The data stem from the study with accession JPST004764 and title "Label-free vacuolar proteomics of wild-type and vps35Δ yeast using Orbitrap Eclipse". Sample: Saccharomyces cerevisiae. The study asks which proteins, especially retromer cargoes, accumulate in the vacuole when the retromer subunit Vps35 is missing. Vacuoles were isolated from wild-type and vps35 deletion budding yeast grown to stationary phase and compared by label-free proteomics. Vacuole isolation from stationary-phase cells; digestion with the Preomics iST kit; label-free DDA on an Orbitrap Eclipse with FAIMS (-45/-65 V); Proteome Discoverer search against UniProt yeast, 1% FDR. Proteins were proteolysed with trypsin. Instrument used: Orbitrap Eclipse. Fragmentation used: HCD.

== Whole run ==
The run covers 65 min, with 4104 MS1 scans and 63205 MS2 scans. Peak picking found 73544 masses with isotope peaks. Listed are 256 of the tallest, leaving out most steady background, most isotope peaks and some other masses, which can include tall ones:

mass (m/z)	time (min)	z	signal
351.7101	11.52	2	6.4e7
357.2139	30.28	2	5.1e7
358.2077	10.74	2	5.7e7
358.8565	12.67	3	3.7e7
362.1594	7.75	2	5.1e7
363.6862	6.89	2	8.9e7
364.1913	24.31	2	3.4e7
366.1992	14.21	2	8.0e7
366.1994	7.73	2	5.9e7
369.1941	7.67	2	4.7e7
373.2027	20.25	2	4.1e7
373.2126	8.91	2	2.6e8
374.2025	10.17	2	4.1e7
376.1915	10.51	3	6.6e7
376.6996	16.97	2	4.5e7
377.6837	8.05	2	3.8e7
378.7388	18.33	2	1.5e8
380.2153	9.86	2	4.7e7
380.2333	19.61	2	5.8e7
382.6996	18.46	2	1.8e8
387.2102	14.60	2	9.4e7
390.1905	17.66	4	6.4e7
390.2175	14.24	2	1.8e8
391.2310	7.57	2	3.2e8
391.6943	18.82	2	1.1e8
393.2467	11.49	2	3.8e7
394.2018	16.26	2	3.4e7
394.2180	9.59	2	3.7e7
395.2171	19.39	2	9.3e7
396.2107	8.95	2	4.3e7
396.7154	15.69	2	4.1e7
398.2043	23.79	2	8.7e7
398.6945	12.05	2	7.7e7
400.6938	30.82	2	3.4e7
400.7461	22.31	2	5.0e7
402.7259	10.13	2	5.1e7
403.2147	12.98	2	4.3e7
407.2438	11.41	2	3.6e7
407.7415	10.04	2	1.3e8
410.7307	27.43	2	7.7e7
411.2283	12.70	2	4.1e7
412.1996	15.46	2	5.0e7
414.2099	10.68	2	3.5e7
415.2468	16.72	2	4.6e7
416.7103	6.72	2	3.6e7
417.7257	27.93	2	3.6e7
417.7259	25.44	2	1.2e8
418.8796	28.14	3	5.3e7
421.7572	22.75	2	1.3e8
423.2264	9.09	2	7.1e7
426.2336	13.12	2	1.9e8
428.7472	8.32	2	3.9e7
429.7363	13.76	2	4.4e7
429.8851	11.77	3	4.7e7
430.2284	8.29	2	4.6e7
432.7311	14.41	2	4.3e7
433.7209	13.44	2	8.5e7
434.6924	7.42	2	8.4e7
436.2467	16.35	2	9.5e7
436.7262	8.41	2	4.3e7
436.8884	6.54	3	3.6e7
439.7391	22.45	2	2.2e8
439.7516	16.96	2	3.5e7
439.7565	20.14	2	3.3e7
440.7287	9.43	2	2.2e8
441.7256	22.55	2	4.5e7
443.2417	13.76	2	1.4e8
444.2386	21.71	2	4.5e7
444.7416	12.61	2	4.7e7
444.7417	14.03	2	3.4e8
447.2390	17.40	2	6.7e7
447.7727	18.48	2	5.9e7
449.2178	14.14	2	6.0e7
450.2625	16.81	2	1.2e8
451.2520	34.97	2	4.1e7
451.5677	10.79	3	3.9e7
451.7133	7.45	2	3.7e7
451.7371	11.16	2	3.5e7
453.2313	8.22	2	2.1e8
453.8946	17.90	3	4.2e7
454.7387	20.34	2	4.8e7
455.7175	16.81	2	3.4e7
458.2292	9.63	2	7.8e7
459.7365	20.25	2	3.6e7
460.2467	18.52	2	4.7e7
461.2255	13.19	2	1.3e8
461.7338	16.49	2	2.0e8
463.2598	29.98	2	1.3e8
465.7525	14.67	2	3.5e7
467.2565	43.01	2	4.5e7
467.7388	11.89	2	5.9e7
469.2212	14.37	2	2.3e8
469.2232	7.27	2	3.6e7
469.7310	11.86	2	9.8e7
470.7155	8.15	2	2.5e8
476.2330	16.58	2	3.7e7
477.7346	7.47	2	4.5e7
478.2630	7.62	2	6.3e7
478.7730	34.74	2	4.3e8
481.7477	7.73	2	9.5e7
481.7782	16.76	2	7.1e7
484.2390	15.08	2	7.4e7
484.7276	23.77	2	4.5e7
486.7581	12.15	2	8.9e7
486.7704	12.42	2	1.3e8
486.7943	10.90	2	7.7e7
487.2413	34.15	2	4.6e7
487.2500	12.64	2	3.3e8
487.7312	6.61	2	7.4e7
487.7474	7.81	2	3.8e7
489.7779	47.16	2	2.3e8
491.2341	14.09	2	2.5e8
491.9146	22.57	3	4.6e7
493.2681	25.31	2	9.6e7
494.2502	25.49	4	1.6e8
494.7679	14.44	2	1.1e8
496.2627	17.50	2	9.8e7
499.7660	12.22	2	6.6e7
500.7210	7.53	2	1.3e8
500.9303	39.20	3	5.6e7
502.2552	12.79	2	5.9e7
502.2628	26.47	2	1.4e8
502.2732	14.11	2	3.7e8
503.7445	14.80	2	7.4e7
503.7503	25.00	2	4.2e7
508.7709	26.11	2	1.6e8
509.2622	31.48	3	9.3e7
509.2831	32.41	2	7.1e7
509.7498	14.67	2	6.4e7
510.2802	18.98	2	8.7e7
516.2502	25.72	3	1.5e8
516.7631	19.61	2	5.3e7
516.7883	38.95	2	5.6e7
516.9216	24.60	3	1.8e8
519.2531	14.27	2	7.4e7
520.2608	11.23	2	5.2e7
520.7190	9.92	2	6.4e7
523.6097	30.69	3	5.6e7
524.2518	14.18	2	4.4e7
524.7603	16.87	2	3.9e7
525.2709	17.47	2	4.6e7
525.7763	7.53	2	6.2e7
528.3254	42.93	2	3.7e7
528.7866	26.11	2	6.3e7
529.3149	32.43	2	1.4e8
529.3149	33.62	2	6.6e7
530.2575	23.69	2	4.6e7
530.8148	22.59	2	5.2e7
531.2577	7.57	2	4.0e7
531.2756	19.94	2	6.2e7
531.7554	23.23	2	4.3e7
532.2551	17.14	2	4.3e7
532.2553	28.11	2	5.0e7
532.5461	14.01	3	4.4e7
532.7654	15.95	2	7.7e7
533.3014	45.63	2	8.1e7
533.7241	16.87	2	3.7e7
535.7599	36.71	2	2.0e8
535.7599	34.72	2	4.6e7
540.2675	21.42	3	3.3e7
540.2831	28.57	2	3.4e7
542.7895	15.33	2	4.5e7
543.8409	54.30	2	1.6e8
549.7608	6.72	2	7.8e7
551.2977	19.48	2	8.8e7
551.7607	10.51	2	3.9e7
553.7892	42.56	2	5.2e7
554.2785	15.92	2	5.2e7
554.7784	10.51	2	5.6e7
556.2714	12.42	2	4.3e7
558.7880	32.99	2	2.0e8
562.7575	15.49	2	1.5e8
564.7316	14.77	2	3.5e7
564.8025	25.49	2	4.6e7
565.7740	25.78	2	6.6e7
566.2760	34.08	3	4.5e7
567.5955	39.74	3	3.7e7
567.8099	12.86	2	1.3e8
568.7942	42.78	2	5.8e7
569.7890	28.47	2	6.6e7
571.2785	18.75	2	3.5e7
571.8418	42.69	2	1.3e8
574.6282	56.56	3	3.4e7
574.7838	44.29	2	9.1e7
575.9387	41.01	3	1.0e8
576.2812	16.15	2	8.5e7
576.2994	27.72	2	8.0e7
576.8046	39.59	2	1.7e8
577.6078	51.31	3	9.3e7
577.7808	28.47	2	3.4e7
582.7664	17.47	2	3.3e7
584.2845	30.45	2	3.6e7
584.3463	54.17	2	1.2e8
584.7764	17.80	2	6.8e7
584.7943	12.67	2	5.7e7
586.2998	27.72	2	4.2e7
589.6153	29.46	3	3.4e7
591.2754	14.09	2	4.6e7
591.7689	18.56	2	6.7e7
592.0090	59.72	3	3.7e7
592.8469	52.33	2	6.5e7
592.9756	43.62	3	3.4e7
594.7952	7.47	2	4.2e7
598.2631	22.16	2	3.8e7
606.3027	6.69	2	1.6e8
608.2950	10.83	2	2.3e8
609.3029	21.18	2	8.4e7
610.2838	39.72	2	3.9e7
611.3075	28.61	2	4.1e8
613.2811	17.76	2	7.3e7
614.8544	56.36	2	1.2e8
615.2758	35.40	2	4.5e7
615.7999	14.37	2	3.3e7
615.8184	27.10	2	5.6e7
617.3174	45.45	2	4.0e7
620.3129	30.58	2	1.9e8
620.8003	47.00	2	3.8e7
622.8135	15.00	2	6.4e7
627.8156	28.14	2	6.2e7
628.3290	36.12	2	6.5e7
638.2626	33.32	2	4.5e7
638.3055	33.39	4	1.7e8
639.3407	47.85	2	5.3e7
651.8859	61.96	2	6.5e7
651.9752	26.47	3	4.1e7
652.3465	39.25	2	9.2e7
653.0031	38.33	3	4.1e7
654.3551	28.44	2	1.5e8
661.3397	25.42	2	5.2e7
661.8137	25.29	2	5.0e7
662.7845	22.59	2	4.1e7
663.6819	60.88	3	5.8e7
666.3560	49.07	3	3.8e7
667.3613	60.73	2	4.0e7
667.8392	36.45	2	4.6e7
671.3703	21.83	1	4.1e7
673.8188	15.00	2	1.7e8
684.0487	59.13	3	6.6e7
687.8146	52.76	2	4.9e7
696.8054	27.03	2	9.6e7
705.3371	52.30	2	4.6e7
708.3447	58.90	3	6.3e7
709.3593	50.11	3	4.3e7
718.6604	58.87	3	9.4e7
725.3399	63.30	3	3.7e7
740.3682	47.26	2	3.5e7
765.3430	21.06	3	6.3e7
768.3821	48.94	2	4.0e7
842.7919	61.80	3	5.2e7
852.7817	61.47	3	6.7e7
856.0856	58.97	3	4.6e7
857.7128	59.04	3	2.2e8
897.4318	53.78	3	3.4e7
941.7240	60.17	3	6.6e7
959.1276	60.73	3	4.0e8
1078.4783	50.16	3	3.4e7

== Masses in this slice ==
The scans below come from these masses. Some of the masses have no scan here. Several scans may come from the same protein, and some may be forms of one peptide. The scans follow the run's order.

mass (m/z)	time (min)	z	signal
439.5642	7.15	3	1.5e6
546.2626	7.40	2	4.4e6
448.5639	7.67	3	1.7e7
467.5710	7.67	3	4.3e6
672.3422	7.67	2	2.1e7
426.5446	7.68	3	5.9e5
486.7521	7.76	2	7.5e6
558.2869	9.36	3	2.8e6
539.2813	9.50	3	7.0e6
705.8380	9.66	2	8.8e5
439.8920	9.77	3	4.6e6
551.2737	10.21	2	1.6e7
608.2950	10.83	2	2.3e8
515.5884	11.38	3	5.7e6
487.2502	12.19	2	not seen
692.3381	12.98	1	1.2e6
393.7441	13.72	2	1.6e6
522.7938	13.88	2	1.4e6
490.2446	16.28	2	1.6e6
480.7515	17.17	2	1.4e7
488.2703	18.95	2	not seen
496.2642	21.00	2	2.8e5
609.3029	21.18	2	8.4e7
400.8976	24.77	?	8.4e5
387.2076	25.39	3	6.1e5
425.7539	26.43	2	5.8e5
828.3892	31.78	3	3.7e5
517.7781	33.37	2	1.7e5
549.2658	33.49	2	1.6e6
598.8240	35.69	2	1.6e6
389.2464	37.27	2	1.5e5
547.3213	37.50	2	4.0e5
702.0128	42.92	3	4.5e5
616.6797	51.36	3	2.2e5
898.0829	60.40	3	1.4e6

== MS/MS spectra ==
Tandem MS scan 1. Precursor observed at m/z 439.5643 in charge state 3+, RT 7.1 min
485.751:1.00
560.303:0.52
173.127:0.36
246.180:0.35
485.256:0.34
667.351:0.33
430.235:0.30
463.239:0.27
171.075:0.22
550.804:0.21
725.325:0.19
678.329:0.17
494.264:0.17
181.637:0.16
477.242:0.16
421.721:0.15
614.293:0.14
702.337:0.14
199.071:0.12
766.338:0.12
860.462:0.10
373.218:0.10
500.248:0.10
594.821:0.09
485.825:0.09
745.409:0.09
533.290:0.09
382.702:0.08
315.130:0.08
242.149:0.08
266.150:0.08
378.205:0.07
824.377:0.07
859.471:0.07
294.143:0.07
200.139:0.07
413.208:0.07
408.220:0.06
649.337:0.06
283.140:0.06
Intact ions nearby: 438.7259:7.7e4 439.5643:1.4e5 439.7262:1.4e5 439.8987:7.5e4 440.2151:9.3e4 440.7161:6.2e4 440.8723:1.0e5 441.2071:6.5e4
Best candidate: ESLQNK(+57.02)GQEVK
Match confidence: favoured
Source protein: Protein ZEO1 (ZEO1, Q08245), if the peptide is right
Fragment annotation: 485.751 -> y8-NH3^2 | 560.303 -> y5 | 246.180 -> y2 | 485.256 -> y8-H2O^2 | 430.235 -> y7^2 | 550.804 -> y9^2 | 494.264 -> y8^2 | 421.721 -> y7-NH3^2 | 199.071 -> b2-H2O | 373.218 -> y6^2 | 500.248 -> internal K(+57.02)GQE | 745.409 -> y6 | 315.130 -> internal GQE | 242.149 -> internal LQ | 859.471 -> y7

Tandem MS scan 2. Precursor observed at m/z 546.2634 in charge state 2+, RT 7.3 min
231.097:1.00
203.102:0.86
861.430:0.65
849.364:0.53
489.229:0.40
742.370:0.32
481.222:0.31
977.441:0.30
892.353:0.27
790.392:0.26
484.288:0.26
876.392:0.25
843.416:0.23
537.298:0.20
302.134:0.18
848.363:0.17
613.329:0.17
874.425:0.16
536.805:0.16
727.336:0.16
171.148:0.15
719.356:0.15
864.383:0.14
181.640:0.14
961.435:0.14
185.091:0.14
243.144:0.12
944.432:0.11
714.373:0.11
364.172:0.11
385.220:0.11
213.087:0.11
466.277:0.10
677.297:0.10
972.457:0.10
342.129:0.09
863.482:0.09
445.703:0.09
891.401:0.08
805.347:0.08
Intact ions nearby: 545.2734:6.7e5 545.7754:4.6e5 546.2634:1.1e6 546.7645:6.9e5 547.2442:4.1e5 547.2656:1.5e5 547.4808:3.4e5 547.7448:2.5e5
Best candidate: TEAANKVEET
Match confidence: secure
Source protein: Protein ZEO1 (ZEO1, Q08245)
Fragment annotation: 231.097 -> b2 | 203.102 -> a2 | 861.430 -> y8 | 790.392 -> y7 | 843.416 -> b8 | 302.134 -> b3 | 719.356 -> y6 | 243.144 -> internal NK | 714.373 -> b7 | 385.220 -> internal AANK | 213.087 -> b2-H2O | 972.457 -> b9

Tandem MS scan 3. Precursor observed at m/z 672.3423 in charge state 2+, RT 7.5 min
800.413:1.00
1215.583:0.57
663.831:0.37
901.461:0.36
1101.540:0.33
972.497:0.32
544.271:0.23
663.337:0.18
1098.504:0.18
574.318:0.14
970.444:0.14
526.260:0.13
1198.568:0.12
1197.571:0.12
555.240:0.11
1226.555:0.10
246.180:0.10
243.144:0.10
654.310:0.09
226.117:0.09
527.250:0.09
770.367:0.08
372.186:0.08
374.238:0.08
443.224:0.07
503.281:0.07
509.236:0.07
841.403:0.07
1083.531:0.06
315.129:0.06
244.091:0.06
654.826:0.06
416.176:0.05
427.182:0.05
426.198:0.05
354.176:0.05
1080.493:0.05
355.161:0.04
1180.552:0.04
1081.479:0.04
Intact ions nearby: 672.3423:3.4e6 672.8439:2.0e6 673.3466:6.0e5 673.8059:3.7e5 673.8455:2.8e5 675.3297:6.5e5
Best candidate: KNEATPEAEQVK
Match confidence: secure
Source protein: Protein ZEO1 (ZEO1, Q08245)
Fragment annotation: 800.413 -> y7 | 1215.583 -> y11 | 663.831 -> p-NH3^2 | 901.461 -> y8 | 1101.540 -> y10 | 972.497 -> y9 | 544.271 -> b5 | 663.337 -> p-H2O^2 | 1098.504 -> b10 | 574.318 -> y5 | 970.444 -> b9 | 526.260 -> b5-H2O | 1198.568 -> b11 isotope | 1197.571 -> b11 | 555.240 -> internal PEAEQ | 246.180 -> y2 | 243.144 -> b2 | 654.310 -> internal PEAEQV | 226.117 -> b2-NH3 | 527.250 -> b5-NH3 | 770.367 -> b7 | 372.186 -> b3 | 374.238 -> y3 | 443.224 -> b4 | 503.281 -> y4 | 841.403 -> b8 | 1083.531 -> y10-H2O | 315.129 -> internal NEA | 244.091 -> internal NE | 416.176 -> internal NEAT | 427.182 -> internal PEAE | 426.198 -> b4-NH3 | 354.176 -> b3-H2O | 1080.493 -> b10-H2O | 355.161 -> b3-NH3 | 1180.552 -> b11-NH3 | 1081.479 -> b10-NH3

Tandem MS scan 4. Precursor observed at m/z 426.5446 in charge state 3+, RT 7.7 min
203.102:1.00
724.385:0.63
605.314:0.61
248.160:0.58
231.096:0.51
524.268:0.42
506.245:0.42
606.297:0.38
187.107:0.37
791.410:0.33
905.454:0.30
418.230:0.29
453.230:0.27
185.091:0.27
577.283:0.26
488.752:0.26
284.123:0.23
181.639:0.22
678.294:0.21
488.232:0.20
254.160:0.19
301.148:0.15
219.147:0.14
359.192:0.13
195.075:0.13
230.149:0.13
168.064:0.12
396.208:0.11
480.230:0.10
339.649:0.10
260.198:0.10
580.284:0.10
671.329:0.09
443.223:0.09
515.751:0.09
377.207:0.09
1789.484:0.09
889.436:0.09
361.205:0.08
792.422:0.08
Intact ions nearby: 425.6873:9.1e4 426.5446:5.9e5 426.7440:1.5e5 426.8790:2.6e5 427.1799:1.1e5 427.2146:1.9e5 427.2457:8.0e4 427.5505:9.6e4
Best candidate: TEAANK(+58.01)VEETK
Match confidence: favoured
Source protein: Protein ZEO1 (ZEO1, Q08245), if the peptide is right
Fragment annotation: 203.102 -> a2 | 605.314 -> y5 | 248.160 -> y2 | 231.096 -> b2 | 524.268 -> y9^2 | 506.245 -> y4 | 791.410 -> y6 | 905.454 -> y7 | 453.230 -> y7^2 | 488.752 -> y8^2 | 284.123 -> b3-H2O | 488.232 -> y4-H2O | 301.148 -> internal NK(+58.01) | 359.192 -> y3-H2O | 230.149 -> y2-H2O | 396.208 -> y6^2 | 480.230 -> y8-NH3^2 | 443.223 -> internal AANK(+58.01) | 515.751 -> y9-NH3^2 | 377.207 -> y3

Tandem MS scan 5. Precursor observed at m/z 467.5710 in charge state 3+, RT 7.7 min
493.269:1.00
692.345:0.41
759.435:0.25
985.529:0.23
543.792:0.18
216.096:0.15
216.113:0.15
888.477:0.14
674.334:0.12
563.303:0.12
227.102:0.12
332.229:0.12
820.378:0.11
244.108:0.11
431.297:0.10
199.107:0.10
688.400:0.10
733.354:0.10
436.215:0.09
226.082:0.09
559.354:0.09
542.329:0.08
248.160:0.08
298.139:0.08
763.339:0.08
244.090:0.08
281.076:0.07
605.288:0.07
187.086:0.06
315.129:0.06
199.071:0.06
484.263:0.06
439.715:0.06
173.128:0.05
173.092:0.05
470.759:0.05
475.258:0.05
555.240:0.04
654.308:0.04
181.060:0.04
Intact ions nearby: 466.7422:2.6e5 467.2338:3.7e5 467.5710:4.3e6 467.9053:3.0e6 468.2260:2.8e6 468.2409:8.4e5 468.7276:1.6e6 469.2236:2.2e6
Best candidate: NEATPEAEQVK(+57.02)K
Match confidence: favoured
Source protein: Protein ZEO1 (ZEO1, Q08245), if the peptide is right
Fragment annotation: 493.269 -> y8^2 | 759.435 -> y6 | 985.529 -> y8 | 543.792 -> y9^2 | 216.096 -> a2 | 888.477 -> y7 | 227.102 -> internal PE | 332.229 -> y2 | 431.297 -> y3 | 199.107 -> internal TP | 688.400 -> y5 | 226.082 -> b2-H2O | 559.354 -> y4 | 542.329 -> y4-NH3 | 298.139 -> internal PEA | 244.090 -> b2 | 315.129 -> b3 | 484.263 -> y8-H2O^2 | 173.092 -> internal AT | 555.240 -> internal PEAEQ | 654.308 -> internal PEAEQV

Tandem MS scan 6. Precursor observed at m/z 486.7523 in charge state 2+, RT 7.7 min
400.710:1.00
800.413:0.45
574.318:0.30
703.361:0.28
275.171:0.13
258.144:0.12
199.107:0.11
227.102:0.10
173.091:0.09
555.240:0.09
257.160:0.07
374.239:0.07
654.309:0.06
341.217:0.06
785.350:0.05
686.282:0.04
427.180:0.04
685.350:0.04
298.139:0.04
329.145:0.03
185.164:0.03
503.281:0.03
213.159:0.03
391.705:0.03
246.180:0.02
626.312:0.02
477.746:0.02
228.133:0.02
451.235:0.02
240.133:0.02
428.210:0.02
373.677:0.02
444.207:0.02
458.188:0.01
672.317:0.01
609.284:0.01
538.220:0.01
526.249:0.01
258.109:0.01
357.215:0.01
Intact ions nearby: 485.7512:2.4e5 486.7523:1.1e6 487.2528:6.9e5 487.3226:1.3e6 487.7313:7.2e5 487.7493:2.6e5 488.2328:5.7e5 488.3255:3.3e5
Relative to scan 3, this peptide measures about 371.18 Da lighter. Shared peaks include scan 3's y2, y3, y4, y5 and y7. Shifted by that mass: scan 3's b5 to 173.091 (b2 here).
Best candidate: ATPEAEQVK
Match confidence: secure
Source protein: Protein ZEO1 (ZEO1, Q08245)
Fragment annotation: 400.710 -> y7^2 | 800.413 -> y7 | 574.318 -> y5 | 703.361 -> y6 | 199.107 -> internal TP | 227.102 -> internal PE | 173.091 -> b2 | 555.240 -> internal PEAEQ | 374.239 -> y3 | 654.309 -> internal PEAEQV | 427.180 -> internal PEAE | 685.350 -> y6-H2O | 298.139 -> internal PEA | 329.145 -> internal AEQ | 503.281 -> y4 | 391.705 -> y7-H2O^2 | 246.180 -> y2 | 477.746 -> p-H2O^2 | 228.133 -> internal QV | 451.235 -> y8^2 | 428.210 -> internal AEQV | 458.188 -> internal EAEQ | 258.109 -> internal EQ | 357.215 -> y3-NH3

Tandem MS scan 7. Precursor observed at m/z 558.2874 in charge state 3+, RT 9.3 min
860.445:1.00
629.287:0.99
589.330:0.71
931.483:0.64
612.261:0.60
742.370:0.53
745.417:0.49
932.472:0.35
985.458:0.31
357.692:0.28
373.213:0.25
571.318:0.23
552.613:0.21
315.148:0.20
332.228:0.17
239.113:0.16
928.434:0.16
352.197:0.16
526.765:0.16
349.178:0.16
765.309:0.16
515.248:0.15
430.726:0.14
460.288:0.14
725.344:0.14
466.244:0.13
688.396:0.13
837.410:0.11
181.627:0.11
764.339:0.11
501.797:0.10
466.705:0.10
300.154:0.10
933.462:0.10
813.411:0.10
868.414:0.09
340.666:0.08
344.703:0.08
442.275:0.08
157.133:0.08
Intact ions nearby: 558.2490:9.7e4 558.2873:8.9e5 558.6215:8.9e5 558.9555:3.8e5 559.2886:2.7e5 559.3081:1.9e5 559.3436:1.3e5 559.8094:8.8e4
Best candidate: KEEQNIADGVEQK(+57.02)K
Match confidence: favoured
Other candidates: KEEQNIADGVEQKK(+57.02) (outside chance)
Source protein: Protein ZEO1 (ZEO1, Q08245), if the peptide is right
Fragment annotation, taking the likeliest candidate: 860.445 -> y7 | 629.287 -> b5 | 589.330 -> y4 | 931.483 -> y8 | 612.261 -> b5-NH3 | 742.370 -> b6 | 745.417 -> y6 | 985.458 -> b9 | 373.213 -> y6^2 | 571.318 -> y4-H2O | 552.613 -> p-NH3^3 | 315.148 -> b5^2 | 332.228 -> y2 | 928.434 -> b8 | 515.248 -> b4 | 430.726 -> y7^2 | 460.288 -> y3 | 725.344 -> b6-NH3 | 466.244 -> y8^2 | 688.396 -> y5 | 300.154 -> internal IAD | 813.411 -> b7 | 344.703 -> y5^2 | 442.275 -> y3-H2O

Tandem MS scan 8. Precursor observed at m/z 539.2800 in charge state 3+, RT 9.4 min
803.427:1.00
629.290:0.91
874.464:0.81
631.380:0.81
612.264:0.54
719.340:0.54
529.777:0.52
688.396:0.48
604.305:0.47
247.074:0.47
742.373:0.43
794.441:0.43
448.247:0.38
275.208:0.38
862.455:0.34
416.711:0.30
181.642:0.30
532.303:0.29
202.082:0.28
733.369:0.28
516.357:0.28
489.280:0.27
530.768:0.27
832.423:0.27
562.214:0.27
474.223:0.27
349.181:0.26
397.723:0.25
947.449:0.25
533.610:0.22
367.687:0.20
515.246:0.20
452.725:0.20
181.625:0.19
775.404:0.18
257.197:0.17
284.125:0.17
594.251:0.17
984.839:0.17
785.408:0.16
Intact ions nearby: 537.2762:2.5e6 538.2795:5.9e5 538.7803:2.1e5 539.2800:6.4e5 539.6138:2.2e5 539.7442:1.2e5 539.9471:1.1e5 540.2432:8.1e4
Best candidate: KEEQNIADGVEQKK
Match confidence: secure
Source protein: Protein ZEO1 (ZEO1, Q08245)
Fragment annotation: 803.427 -> y7 | 629.290 -> b5 | 874.464 -> y8 | 631.380 -> y5 | 612.264 -> b5-NH3 | 688.396 -> y6 | 742.373 -> b6 | 275.208 -> y2 | 533.610 -> p-NH3^3 | 515.246 -> b4 | 257.197 -> y2-H2O

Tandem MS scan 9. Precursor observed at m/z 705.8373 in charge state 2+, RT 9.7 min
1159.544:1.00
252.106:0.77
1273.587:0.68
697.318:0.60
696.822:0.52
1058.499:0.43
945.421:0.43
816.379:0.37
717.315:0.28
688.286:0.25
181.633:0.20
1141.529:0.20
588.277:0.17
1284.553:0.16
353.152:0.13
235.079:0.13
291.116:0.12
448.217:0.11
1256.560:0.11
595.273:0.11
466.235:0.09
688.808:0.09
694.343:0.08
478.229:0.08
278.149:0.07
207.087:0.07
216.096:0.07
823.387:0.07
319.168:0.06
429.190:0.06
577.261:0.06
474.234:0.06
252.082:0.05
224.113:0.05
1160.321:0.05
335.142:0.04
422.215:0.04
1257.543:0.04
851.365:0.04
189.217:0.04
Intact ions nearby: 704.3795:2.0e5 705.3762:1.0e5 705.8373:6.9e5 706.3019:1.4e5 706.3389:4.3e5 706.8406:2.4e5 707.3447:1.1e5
Best candidate: HNTLEVENNNAR
Match confidence: secure
Source protein: Alpha-factor-transporting ATPase (STE6, P12866)
Fragment annotation: 1159.544 -> y10 | 252.106 -> b2 | 1273.587 -> y11 | 697.318 -> p-NH3^2 | 696.822 -> p-H2O^2 | 1058.499 -> y9 | 945.421 -> y8 | 816.379 -> y7 | 717.315 -> y6 | 1141.529 -> y10-H2O | 588.277 -> y5 | 353.152 -> b3 | 235.079 -> b2-NH3 | 448.217 -> b4-H2O | 1256.560 -> y11-NH3 | 595.273 -> b5 | 466.235 -> b4 | 694.343 -> b6 | 216.096 -> internal NT | 823.387 -> b7 | 577.261 -> b5-H2O | 474.234 -> y4 | 224.113 -> a2 | 335.142 -> b3-H2O

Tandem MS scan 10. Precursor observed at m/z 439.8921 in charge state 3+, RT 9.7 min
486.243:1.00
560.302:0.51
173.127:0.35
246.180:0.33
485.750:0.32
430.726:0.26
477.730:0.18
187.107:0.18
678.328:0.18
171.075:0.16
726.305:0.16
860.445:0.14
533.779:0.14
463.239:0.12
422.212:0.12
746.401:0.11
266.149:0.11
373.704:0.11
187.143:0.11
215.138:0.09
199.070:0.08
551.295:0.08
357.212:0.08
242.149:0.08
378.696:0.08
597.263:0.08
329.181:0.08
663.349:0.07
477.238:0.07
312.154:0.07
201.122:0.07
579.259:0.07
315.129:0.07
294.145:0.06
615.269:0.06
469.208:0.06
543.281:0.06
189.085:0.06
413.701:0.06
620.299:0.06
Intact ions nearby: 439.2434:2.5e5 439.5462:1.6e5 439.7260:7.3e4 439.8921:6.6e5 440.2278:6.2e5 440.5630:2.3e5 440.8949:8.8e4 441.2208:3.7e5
Best candidate: ESLQNK(+58.01)GQEVK
Match confidence: favoured
Source protein: Protein ZEO1 (ZEO1, Q08245), if the peptide is right
Fragment annotation: 486.243 -> y8-NH3^2 | 560.302 -> y5 | 173.127 -> internal SL-CO | 246.180 -> y2 | 485.750 -> y8-H2O^2 | 430.726 -> y7^2 | 860.445 -> y7 | 422.212 -> y7-NH3^2 | 746.401 -> y6 | 373.704 -> y6^2 | 199.070 -> b2-H2O | 551.295 -> y9^2 | 357.212 -> y3-H2O | 242.149 -> internal LQ | 329.181 -> internal SLQ | 312.154 -> b3-H2O | 201.122 -> internal SL | 315.129 -> internal GQE | 543.281 -> y5-NH3 | 189.085 -> a2

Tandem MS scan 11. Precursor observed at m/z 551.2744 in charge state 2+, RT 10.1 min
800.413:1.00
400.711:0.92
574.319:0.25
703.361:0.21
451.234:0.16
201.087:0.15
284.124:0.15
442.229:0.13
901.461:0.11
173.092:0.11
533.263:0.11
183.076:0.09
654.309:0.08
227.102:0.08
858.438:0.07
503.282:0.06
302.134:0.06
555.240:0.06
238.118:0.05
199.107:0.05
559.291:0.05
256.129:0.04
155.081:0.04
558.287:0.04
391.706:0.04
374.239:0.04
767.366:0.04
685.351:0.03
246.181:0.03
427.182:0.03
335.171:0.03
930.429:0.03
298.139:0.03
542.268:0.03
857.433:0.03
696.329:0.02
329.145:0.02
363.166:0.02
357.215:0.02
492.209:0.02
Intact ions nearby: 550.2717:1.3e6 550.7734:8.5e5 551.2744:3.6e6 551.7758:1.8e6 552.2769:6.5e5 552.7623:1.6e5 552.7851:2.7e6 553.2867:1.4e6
Against scan 6, the neutral mass is about 129.04 Da heavier. Recurring here: that scan's y2, y3, y4, y5, y6, y7, y7^2 and y8^2. Moved by the same mass: scan 6's b2 to 302.134 (b3 here).
Best candidate: EATPEAEQVK
Match confidence: secure
Source protein: Protein ZEO1 (ZEO1, Q08245)
Fragment annotation: 800.413 -> y7 | 400.711 -> y7^2 | 574.319 -> y5 | 703.361 -> y6 | 451.234 -> y8^2 | 201.087 -> b2 | 284.124 -> b3-H2O | 442.229 -> y8-H2O^2 | 901.461 -> y8 | 173.092 -> a2 | 183.076 -> b2-H2O | 654.309 -> internal PEAEQV | 227.102 -> internal PE | 503.282 -> y4 | 302.134 -> b3 | 555.240 -> internal PEAEQ | 199.107 -> internal TP | 391.706 -> y7-H2O^2 | 374.239 -> y3 | 685.351 -> y6-H2O | 246.181 -> y2 | 427.182 -> internal PEAE | 298.139 -> internal PEA | 542.268 -> p-H2O^2 | 329.145 -> internal AEQ | 357.215 -> y3-NH3

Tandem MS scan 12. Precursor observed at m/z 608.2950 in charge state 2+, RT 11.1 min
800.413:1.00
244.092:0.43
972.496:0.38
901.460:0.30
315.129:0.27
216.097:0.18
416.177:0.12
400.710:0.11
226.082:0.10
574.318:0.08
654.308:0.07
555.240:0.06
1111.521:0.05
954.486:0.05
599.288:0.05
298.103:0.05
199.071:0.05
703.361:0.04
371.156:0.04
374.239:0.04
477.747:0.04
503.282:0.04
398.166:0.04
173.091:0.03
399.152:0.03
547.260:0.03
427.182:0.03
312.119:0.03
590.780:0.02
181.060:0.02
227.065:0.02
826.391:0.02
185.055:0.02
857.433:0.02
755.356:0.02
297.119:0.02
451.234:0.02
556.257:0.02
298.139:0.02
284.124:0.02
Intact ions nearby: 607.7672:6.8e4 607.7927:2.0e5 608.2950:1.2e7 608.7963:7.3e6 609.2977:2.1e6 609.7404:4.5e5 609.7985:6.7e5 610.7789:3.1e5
Relative to scan 11, the neutral mass is about 114.04 Da heavier. Shared peaks include scan 11's y3, y4, y5, y6, y7, y7^2, y8 and y8^2. Moved by the same mass: scan 11's b2 to 315.129 (b3 here), b3 to 416.177 (b4 here).
Best candidate: NEATPEAEQVK
Match confidence: secure
Source protein: Protein ZEO1 (ZEO1, Q08245)
Fragment annotation: 800.413 -> y7 | 244.092 -> b2 | 972.496 -> y9 | 901.460 -> y8 | 315.129 -> b3 | 216.097 -> a2 | 416.177 -> b4 | 400.710 -> y7^2 | 226.082 -> b2-H2O | 574.318 -> y5 | 654.308 -> internal PEAEQV | 555.240 -> internal PEAEQ | 954.486 -> y9-H2O | 599.288 -> p-H2O^2 | 298.103 -> b3-NH3 | 703.361 -> y6 | 374.239 -> y3 | 477.747 -> y9-H2O^2 | 503.282 -> y4 | 398.166 -> b4-H2O | 173.091 -> internal AT | 399.152 -> b4-NH3 | 427.182 -> internal PEAE | 227.065 -> b2-NH3 | 297.119 -> b3-H2O | 451.234 -> y8^2 | 298.139 -> internal PEA

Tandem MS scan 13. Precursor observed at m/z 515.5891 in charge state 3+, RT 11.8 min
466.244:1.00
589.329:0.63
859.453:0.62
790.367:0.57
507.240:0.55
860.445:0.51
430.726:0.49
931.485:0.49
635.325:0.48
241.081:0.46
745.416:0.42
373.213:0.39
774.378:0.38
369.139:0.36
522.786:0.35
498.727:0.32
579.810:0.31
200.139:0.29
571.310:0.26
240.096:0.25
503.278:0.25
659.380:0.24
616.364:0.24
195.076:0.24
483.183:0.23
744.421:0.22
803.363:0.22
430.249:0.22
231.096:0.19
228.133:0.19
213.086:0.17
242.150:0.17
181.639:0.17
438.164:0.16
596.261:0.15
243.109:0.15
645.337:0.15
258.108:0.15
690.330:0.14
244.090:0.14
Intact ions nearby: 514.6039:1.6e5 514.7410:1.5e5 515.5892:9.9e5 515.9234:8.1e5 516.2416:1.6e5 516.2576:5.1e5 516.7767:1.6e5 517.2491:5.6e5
Best candidate: EEQNIADGVEQK(+57.02)K
Match confidence: uncertain
Other candidates: EEQNIADGVEQKK(+57.02) (outside chance); EEQNIADGVE(+57.02)QKK (outside chance)
Source protein: Protein ZEO1 (ZEO1, Q08245), if the peptide is right
Fragment annotation, taking the likeliest candidate: 466.244 -> y8^2 | 589.329 -> y4 | 860.445 -> y7 | 430.726 -> y7^2 | 931.485 -> y8 | 635.325 -> y11-NH3^2 | 241.081 -> b2-H2O | 745.416 -> y6 | 373.213 -> y6^2 | 369.139 -> b3-H2O | 522.786 -> y9^2 | 579.810 -> y10^2 | 200.139 -> internal NI-CO | 240.096 -> internal EQ-H2O | 483.183 -> b4-H2O | 231.096 -> a2 | 228.133 -> internal NI | 596.261 -> b5-H2O | 243.109 -> internal QN | 258.108 -> internal EQ | 244.090 -> internal ADG

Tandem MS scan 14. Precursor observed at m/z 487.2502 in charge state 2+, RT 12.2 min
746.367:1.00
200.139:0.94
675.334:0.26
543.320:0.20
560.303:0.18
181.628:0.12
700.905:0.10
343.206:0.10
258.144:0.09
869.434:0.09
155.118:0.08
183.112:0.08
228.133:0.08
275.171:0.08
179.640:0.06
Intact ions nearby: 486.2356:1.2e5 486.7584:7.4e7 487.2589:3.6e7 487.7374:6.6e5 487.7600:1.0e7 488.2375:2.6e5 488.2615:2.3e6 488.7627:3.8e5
Best candidate: NIADGVEQK
Match confidence: secure
Source protein: Protein ZEO1 (ZEO1, Q08245)
Fragment annotation: 746.367 -> y7 | 200.139 -> a2 | 675.334 -> y6 | 560.303 -> y5 | 258.144 -> y2-NH3 | 228.133 -> b2 | 275.171 -> y2

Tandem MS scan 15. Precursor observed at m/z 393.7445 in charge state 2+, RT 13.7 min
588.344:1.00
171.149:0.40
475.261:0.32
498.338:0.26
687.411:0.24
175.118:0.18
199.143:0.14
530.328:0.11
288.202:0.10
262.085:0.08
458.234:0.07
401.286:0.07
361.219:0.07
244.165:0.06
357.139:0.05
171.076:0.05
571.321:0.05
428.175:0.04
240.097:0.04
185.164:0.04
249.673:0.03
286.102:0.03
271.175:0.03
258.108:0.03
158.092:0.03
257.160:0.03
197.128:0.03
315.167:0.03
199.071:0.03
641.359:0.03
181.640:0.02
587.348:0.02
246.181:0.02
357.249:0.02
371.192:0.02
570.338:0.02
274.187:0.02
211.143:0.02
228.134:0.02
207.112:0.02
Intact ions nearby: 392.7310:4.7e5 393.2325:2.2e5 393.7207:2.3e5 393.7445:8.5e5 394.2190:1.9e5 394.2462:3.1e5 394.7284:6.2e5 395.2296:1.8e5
Best candidate: VVINSVR
Match confidence: secure
Source protein: Protein SVP26 (SVP26, P38869)
Fragment annotation: 588.344 -> y5 | 171.149 -> a2 | 475.261 -> y4 | 687.411 -> y6 | 175.118 -> y1 | 199.143 -> b2 | 458.234 -> y4-NH3 | 361.219 -> y3 | 571.321 -> y5-NH3 | 158.092 -> y1-NH3 | 257.160 -> y2-NH3 | 315.167 -> internal INS | 570.338 -> y5-H2O | 274.187 -> y2 | 228.134 -> internal IN

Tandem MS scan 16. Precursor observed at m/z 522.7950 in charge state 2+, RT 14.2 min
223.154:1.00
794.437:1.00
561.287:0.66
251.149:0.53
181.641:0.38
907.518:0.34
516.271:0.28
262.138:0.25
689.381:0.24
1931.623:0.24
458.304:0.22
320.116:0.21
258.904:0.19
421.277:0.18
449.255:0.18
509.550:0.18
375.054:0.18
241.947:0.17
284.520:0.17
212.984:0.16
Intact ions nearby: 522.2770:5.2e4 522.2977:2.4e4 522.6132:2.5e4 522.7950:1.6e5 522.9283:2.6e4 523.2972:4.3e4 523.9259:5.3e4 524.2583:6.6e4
Best candidate: HLLTIYER
Match confidence: uncertain
Source protein: Dynein heavy chain, cytoplasmic (DYN1, P36022), if the peptide is right
Fragment annotation: 223.154 -> a2 | 794.437 -> y6 | 251.149 -> b2 | 907.518 -> y7

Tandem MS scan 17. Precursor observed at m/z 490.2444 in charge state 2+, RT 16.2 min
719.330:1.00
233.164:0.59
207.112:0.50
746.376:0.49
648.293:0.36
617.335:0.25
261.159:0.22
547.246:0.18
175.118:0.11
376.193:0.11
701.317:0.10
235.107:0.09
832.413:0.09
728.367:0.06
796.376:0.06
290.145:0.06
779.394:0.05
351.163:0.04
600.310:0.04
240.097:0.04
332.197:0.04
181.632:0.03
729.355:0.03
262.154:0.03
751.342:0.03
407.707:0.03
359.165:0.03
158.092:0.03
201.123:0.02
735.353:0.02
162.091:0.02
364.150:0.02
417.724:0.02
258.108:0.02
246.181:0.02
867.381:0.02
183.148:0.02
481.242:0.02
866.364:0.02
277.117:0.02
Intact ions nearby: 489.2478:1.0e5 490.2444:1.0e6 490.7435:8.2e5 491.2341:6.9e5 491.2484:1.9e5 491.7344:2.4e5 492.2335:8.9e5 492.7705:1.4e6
Best candidate: FLATGAEDR
Match confidence: secure
Source protein: General transcriptional corepressor TUP1 (TUP1, P16649)
Fragment annotation: 719.330 -> y7 | 233.164 -> a2 | 648.293 -> y6 | 261.159 -> b2 | 547.246 -> y5 | 175.118 -> y1 | 701.317 -> y7-H2O | 832.413 -> y8 | 290.145 -> y2 | 351.163 -> y7-H2O^2 | 240.097 -> internal GAE-H2O | 332.197 -> b3 | 407.707 -> y8-H2O^2 | 158.092 -> y1-NH3 | 258.108 -> internal GAE | 481.242 -> p-H2O^2

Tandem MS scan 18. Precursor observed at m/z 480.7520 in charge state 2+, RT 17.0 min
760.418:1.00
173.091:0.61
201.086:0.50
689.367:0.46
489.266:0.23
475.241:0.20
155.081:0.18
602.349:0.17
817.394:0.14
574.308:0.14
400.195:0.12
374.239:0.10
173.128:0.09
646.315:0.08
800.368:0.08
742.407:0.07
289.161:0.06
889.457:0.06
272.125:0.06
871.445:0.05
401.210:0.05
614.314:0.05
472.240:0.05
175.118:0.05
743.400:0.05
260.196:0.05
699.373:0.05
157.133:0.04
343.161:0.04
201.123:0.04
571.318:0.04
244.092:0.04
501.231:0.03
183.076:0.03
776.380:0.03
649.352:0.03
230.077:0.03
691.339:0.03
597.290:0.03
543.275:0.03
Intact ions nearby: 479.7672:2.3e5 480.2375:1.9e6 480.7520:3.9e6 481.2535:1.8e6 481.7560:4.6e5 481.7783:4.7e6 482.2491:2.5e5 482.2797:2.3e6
Best candidate: AEASIDNLK
Match confidence: secure
Source protein: Protein ZEO1 (ZEO1, Q08245)
Fragment annotation: 760.418 -> y7 | 173.091 -> a2 | 201.086 -> b2 | 489.266 -> y4 | 602.349 -> y5 | 374.239 -> y3 | 173.128 -> internal SI-CO | 742.407 -> y7-H2O | 889.457 -> y8 | 272.125 -> b3 | 871.445 -> y8-H2O | 472.240 -> b5 | 260.196 -> y2 | 343.161 -> internal IDN | 201.123 -> internal SI | 183.076 -> b2-H2O | 230.077 -> internal DN

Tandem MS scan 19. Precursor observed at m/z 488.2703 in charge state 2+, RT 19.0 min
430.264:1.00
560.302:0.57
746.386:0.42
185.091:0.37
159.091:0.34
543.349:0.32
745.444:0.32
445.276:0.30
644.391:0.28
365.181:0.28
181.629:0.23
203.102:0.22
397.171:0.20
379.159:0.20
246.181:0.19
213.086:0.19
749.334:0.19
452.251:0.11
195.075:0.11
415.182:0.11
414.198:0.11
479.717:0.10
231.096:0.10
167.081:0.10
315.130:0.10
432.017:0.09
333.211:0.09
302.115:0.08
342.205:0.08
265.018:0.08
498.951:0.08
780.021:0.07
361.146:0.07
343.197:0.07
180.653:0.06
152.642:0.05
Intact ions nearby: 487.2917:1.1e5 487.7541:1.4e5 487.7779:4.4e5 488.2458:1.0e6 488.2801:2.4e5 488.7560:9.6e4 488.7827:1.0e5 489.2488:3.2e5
Best candidate: ETTTLPSVK
Match confidence: secure
Source protein: General transcriptional corepressor TUP1 (TUP1, P16649)
Fragment annotation: 430.264 -> y4 | 543.349 -> y5 | 745.444 -> y7 | 644.391 -> y6 | 203.102 -> a2 | 246.181 -> y2 | 213.086 -> b2-H2O | 415.182 -> b4-H2O | 231.096 -> b2 | 333.211 -> y3

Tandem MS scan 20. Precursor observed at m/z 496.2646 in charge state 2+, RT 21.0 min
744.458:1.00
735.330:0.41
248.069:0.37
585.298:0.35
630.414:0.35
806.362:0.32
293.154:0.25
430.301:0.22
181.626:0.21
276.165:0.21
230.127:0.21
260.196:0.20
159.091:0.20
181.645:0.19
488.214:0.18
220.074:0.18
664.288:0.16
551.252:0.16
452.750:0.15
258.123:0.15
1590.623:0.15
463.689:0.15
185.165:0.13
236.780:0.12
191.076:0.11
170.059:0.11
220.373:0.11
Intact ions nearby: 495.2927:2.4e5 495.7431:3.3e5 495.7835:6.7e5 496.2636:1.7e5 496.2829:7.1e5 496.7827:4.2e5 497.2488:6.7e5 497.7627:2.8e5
Best candidate: SC(+57.02)NSIAVLK
Match confidence: secure
Source protein: Alpha-factor-transporting ATPase (STE6, P12866)
Fragment annotation: 744.458 -> y7 | 248.069 -> b2 | 630.414 -> y6 | 430.301 -> y4 | 260.196 -> y2 | 220.074 -> a2 | 452.750 -> y8^2

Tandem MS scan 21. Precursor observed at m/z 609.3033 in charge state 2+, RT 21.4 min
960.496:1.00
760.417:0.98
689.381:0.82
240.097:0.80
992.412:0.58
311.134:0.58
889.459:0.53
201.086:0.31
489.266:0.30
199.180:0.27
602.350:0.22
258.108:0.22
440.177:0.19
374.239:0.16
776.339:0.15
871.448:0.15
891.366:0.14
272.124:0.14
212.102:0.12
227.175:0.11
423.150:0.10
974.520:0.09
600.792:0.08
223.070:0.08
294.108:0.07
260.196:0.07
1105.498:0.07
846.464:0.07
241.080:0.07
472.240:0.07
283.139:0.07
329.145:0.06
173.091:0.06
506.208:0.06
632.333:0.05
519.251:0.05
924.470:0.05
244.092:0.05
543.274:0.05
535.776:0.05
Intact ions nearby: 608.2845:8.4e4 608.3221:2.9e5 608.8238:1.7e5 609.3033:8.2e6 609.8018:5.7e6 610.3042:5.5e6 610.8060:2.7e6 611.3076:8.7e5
Relative to scan 18, this peptide measures about 257.10 Da heavier. The peaks in common include scan 18's y2, y3, y4, y5, y7 and y8.
Best candidate: EQAEASIDNLK
Match confidence: secure
Source protein: Protein ZEO1 (ZEO1, Q08245)
Fragment annotation: 960.496 -> y9 | 760.417 -> y7 | 689.381 -> y6 | 240.097 -> b2-H2O | 311.134 -> b3-H2O | 889.459 -> y8 | 201.086 -> internal AE | 489.266 -> y4 | 602.350 -> y5 | 258.108 -> b2 | 440.177 -> b4-H2O | 374.239 -> y3 | 871.448 -> y8-H2O | 272.124 -> internal AEA | 600.792 -> p-NH3^2 | 260.196 -> y2 | 241.080 -> b2-NH3 | 472.240 -> y4-NH3 | 329.145 -> b3 | 173.091 -> internal AE-CO | 535.776 -> y10-H2O^2
Apparently also in the isolation window: NEGATLITGGER, 2+, precursor 609.31. Ions: 244.092 -> b2 | 519.251 -> y5 | 632.333 -> y6 | 846.464 -> y8 | 974.520 -> y10

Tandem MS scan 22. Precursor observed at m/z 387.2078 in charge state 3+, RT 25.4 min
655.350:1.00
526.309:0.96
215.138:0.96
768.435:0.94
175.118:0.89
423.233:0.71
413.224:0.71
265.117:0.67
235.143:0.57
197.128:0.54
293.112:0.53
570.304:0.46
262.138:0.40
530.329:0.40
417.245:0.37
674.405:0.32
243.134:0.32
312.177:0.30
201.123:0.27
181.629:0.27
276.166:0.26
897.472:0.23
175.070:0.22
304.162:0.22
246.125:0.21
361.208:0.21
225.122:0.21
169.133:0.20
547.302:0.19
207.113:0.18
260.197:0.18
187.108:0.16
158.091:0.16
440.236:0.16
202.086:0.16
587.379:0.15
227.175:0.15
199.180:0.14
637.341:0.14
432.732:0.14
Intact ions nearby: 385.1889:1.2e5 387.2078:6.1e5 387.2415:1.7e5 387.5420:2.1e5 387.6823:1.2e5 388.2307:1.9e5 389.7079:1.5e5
Best candidate: VYELELTHR
Match confidence: secure
Source protein: General transcriptional corepressor TUP1 (TUP1, P16649)
Fragment annotation: 655.350 -> y5 | 526.309 -> y4 | 215.138 -> internal LT | 768.435 -> y6 | 175.118 -> y1 | 413.224 -> y3 | 265.117 -> internal YE-CO | 235.143 -> a2 | 197.128 -> internal LT-H2O | 293.112 -> internal YE | 243.134 -> internal EL | 312.177 -> y2 | 897.472 -> y7 | 225.122 -> internal EL-H2O | 207.113 -> y3^2 | 158.091 -> y1-NH3 | 440.236 -> y7-H2O^2 | 637.341 -> y5-H2O

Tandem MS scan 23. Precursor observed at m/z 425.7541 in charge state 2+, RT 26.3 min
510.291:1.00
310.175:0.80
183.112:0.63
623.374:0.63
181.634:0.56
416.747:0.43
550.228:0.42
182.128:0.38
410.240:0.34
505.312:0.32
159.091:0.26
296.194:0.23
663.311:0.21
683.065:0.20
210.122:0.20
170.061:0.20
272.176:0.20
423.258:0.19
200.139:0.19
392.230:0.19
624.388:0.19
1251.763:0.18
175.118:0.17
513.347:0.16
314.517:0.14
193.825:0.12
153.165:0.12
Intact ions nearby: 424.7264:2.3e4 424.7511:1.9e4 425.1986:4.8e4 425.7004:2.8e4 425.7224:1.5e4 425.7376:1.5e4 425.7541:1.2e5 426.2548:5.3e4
Best candidate: QVLSLYK
Match confidence: secure
Source protein: Protein ISD11 (ISD11, Q6Q560)
Fragment annotation: 510.291 -> y4 | 310.175 -> y2 | 623.374 -> y5 | 416.747 -> p-H2O^2 | 410.240 -> b4-H2O | 210.122 -> b2-H2O | 423.258 -> y3 | 200.139 -> a2

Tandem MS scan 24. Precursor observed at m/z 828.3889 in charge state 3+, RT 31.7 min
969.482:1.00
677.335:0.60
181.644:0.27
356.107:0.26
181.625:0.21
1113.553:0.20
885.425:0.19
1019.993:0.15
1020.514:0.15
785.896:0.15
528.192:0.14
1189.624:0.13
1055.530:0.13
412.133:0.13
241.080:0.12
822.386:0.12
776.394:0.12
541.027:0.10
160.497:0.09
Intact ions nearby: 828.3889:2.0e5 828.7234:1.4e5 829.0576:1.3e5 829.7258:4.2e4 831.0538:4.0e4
Best candidate: EEDATPASLHQDHYLVPYNQR
Match confidence: probable
Source protein: General transcriptional corepressor TUP1 (TUP1, P16649)
Fragment annotation: 969.482 -> y16^2 | 677.335 -> y5 | 356.107 -> b3-H2O | 885.425 -> y14^2 | 1019.993 -> y17^2 | 528.192 -> b5-H2O | 1189.624 -> y9 | 1055.530 -> y18^2 | 241.080 -> b2-H2O | 822.386 -> p-H2O^3 | 776.394 -> y6

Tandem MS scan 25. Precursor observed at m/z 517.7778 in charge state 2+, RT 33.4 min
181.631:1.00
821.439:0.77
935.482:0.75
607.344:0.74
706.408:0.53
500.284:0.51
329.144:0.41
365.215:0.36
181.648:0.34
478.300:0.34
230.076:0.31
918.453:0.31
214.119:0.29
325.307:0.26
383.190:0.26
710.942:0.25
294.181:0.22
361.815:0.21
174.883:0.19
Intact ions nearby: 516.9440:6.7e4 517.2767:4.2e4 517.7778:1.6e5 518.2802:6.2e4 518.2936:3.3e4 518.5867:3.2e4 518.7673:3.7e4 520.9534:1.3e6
Best candidate: VNDVELAFK
Match confidence: secure
Source protein: Kinetochore-associated protein MTW1 (MTW1, P39731)
Fragment annotation: 821.439 -> y7 | 935.482 -> y8 | 607.344 -> y5 | 706.408 -> y6 | 329.144 -> b3 | 365.215 -> y3 | 478.300 -> y4 | 230.076 -> internal ND | 918.453 -> y8-NH3 | 214.119 -> b2 | 294.181 -> y2

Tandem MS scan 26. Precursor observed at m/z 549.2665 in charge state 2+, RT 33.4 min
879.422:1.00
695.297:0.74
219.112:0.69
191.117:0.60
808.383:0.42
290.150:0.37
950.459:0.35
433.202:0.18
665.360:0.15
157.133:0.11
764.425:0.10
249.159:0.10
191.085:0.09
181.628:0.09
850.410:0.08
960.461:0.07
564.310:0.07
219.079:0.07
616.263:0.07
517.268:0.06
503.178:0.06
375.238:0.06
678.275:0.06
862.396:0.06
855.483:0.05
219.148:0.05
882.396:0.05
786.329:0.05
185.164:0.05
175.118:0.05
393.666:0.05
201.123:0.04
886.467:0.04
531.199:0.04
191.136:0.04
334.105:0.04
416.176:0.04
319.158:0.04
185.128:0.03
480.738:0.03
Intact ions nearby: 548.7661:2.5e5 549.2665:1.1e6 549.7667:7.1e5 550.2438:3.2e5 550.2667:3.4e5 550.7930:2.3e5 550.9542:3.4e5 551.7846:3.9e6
Best candidate: FAAIFDNGDK
Match confidence: secure
Source protein: Glutamate--tRNA ligase, cytoplasmic (GUS1, P46655)
Fragment annotation: 879.422 -> y8 | 695.297 -> y6 | 219.112 -> b2 | 191.117 -> a2 | 808.383 -> y7 | 290.150 -> b3 | 950.459 -> y9 | 433.202 -> y4 | 157.133 -> internal AI-CO | 678.275 -> y6-NH3 | 862.396 -> y8-NH3 | 531.199 -> y5-NH3 | 416.176 -> y4-NH3 | 319.158 -> y3 | 185.128 -> internal AI

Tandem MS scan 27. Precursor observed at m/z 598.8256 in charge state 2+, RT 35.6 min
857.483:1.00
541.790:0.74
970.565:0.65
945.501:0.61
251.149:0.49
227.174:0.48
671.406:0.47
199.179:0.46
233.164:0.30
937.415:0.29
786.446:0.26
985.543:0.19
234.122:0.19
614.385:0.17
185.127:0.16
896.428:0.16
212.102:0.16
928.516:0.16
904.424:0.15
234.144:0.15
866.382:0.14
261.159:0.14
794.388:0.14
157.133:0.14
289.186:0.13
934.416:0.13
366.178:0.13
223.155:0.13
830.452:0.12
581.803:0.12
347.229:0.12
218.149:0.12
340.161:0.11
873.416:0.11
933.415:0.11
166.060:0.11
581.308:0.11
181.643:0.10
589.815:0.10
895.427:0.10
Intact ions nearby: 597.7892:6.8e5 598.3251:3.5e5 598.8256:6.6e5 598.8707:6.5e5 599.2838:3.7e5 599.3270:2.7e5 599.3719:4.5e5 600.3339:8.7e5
Best candidate: NPGAWGPGIISK
Match confidence: secure
Source protein: Arginine permease CAN1 (CAN1, P04817)
Fragment annotation: 857.483 -> y8 | 945.501 -> b10-H2O | 671.406 -> y7 | 985.543 -> y10 | 614.385 -> y6 | 212.102 -> b2 | 928.516 -> y9 | 234.144 -> y2 | 347.229 -> y3 | 340.161 -> b4 | 589.815 -> p-H2O^2

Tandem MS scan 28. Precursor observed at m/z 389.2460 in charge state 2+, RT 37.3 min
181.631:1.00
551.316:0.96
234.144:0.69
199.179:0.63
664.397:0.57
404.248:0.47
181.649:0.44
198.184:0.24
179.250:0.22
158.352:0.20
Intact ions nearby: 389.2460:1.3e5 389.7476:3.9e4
Best candidate: ILFGLSK
Match confidence: probable
Other candidates: LLFGLSK (outside chance)
Source protein: Arginine permease CAN1 (CAN1, P04817) (or a close relative)
Fragment annotation, taking the likeliest candidate: 551.316 -> y5 | 234.144 -> y2 | 199.179 -> a2 | 664.397 -> y6 | 404.248 -> y4

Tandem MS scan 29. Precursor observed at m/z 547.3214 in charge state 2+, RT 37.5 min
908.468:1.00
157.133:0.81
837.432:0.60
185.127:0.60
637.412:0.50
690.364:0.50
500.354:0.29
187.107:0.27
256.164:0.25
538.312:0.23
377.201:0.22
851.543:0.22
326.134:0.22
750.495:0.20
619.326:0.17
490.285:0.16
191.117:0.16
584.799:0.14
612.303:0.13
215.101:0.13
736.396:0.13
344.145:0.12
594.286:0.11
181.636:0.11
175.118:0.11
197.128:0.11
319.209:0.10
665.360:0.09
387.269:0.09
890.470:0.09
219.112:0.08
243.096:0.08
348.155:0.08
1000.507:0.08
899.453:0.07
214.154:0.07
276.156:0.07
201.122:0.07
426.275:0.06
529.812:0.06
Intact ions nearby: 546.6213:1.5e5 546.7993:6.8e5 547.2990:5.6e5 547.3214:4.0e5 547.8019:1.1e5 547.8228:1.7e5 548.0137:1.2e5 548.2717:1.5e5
Best candidate: LHEVDLVLR
Match confidence: probable
Source protein: DNA-directed RNA polymerase, mitochondrial (RPO41, P13433)
Fragment annotation: 500.354 -> y4 | 538.312 -> p-H2O^2 | 594.286 -> b5 | 175.118 -> y1 | 387.269 -> y3

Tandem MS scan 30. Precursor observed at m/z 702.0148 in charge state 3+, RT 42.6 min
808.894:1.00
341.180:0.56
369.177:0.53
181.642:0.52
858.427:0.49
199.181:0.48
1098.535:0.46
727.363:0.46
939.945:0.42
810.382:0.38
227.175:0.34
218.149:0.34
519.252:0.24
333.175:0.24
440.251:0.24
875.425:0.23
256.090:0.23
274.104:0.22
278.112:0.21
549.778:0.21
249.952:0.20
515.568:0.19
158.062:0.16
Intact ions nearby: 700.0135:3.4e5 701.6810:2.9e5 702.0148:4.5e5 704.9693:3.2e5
Best candidate: EGSLVYNLQAHNASVWDAK as its M+2 isotope
Match confidence: probable
Source protein: Protein DOA1 (DOA1, P36037)
Fragment annotation: 808.894 -> y14^2 | 369.177 -> b4-H2O | 858.427 -> y15^2 | 1098.535 -> y10 | 727.363 -> y13^2 | 218.149 -> y2 | 519.252 -> y4 | 333.175 -> y3 | 256.090 -> b3-H2O | 274.104 -> b3 | 278.112 -> internal YN | 549.778 -> y10^2

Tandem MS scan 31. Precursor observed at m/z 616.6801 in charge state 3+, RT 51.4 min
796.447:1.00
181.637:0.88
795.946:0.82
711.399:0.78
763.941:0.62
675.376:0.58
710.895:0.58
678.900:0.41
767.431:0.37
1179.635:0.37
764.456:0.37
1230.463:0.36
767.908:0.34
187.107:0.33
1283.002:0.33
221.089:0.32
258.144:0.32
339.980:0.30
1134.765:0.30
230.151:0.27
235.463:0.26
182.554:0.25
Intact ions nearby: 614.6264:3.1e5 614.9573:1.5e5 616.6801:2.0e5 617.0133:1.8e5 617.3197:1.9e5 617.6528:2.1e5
Best candidate: SGIGIAGIGTFKPELIM(+15.99)K
Match confidence: probable
Source protein: V-type proton ATPase subunit c' (VMA11, P32842)
Fragment annotation: 796.447 -> y15^2 isotope | 795.946 -> y15^2 | 711.399 -> y13^2 isotope | 675.376 -> y12^2 | 710.895 -> y13^2 | 767.431 -> y14^2 | 1179.635 -> y10 | 258.144 -> b3 | 230.151 -> a3

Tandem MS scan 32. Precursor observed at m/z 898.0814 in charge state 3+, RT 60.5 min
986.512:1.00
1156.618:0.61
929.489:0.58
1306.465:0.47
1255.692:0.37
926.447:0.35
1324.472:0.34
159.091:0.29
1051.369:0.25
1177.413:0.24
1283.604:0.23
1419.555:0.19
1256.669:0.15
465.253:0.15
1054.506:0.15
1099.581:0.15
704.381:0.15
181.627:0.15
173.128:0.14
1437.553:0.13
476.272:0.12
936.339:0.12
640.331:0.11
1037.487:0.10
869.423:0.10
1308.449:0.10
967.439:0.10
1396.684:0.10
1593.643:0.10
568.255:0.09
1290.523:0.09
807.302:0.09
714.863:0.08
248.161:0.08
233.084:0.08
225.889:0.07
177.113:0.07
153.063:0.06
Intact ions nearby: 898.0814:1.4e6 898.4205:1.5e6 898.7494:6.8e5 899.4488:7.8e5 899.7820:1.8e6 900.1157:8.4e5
Best candidate: YHFEDDEDWSIVGLGPQDLSIEK
Match confidence: secure
Source protein: ISWI one complex protein 4 (IOC4, Q04213)
Fragment annotation: 986.512 -> y9 | 1156.618 -> y11 | 929.489 -> y8 | 1306.465 -> b10-H2O | 1255.692 -> y12 | 1324.472 -> b10 | 159.091 -> imm. W | 1051.369 -> b8 | 1419.555 -> b11-H2O | 465.253 -> y8^2 | 1099.581 -> y10 | 704.381 -> y6 | 1437.553 -> b11 | 476.272 -> y4 | 936.339 -> b7 | 1593.643 -> b13 | 807.302 -> b6

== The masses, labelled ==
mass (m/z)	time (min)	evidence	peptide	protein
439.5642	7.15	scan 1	ESLQNK(+57.02)GQEVK (uncertain)	ZEO1, if the peptide is right
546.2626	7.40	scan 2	TEAANKVEET	ZEO1
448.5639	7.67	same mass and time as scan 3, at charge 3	KNEATPEAEQVK	ZEO1
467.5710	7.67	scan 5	NEATPEAEQVK(+57.02)K (uncertain)	ZEO1, if the peptide is right
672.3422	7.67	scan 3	KNEATPEAEQVK	ZEO1
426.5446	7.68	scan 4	TEAANK(+58.01)VEETK (uncertain)	ZEO1, if the peptide is right
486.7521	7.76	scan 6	ATPEAEQVK	ZEO1
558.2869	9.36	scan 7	KEEQNIADGVEQK(+57.02)K (uncertain)	ZEO1, if the peptide is right
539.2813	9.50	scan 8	KEEQNIADGVEQKK	ZEO1
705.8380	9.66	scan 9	HNTLEVENNNAR	STE6
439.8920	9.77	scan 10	ESLQNK(+58.01)GQEVK (uncertain)	ZEO1, if the peptide is right
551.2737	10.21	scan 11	EATPEAEQVK	ZEO1
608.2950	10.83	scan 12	NEATPEAEQVK	ZEO1
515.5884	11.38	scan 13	EEQNIADGVEQK(+57.02)K (uncertain)	ZEO1, if the peptide is right
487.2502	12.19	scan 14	NIADGVEQK	ZEO1
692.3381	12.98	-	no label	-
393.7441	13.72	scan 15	VVINSVR	SVP26
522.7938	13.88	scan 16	HLLTIYER (uncertain)	DYN1, if the peptide is right
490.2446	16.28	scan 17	FLATGAEDR	TUP1
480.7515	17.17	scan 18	AEASIDNLK	ZEO1
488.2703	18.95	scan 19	ETTTLPSVK	TUP1
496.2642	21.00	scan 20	SC(+57.02)NSIAVLK	STE6
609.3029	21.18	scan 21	EQAEASIDNLK	ZEO1
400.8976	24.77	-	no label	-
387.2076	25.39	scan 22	VYELELTHR	TUP1
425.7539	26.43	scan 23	QVLSLYK	ISD11
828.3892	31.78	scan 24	EEDATPASLHQDHYLVPYNQR	TUP1
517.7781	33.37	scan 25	VNDVELAFK	MTW1
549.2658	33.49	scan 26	FAAIFDNGDK	GUS1
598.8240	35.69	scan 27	NPGAWGPGIISK	CAN1
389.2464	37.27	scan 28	ILFGLSK	CAN1 (or a close relative)
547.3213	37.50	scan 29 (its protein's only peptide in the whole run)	LHEVDLVLR	RPO41 (rests on one peptide)
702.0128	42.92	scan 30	EGSLVYNLQAHNASVWDAK as its M+2 isotope	DOA1
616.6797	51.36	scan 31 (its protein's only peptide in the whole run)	SGIGIAGIGTFKPELIM(+15.99)K	VMA11 (rests on one peptide)
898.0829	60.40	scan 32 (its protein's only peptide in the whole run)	YHFEDDEDWSIVGLGPQDLSIEK	IOC4 (rests on one peptide)

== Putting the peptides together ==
- Scans 2, 3, 6, 8, 11, 12, 14, 18 and 21: 9 peptides of Protein ZEO1 (ZEO1, Q08245). These scans cover residues 35-80 of its 113 residues. Scans 1, 4, 5, 7, 10 and 13 may belong here too.
- Scans 9 and 20: 2 peptides of Alpha-factor-transporting ATPase (STE6, P12866). These scans cover residues 1023-1034 and 1253-1261 of its 1290 residues.
- Scans 17, 19, 22 and 24: 4 peptides of General transcriptional corepressor TUP1 (TUP1, P16649). These scans cover residues 59-67, 221-229, 271-291 and 457-465 of its 713 residues.
- Scans 27 and 28: 2 peptides of Arginine permease CAN1 (CAN1, P04817). These scans cover residues 265-276 and 400-406 of its 590 residues. 1 of the peptides could also come from a close relative.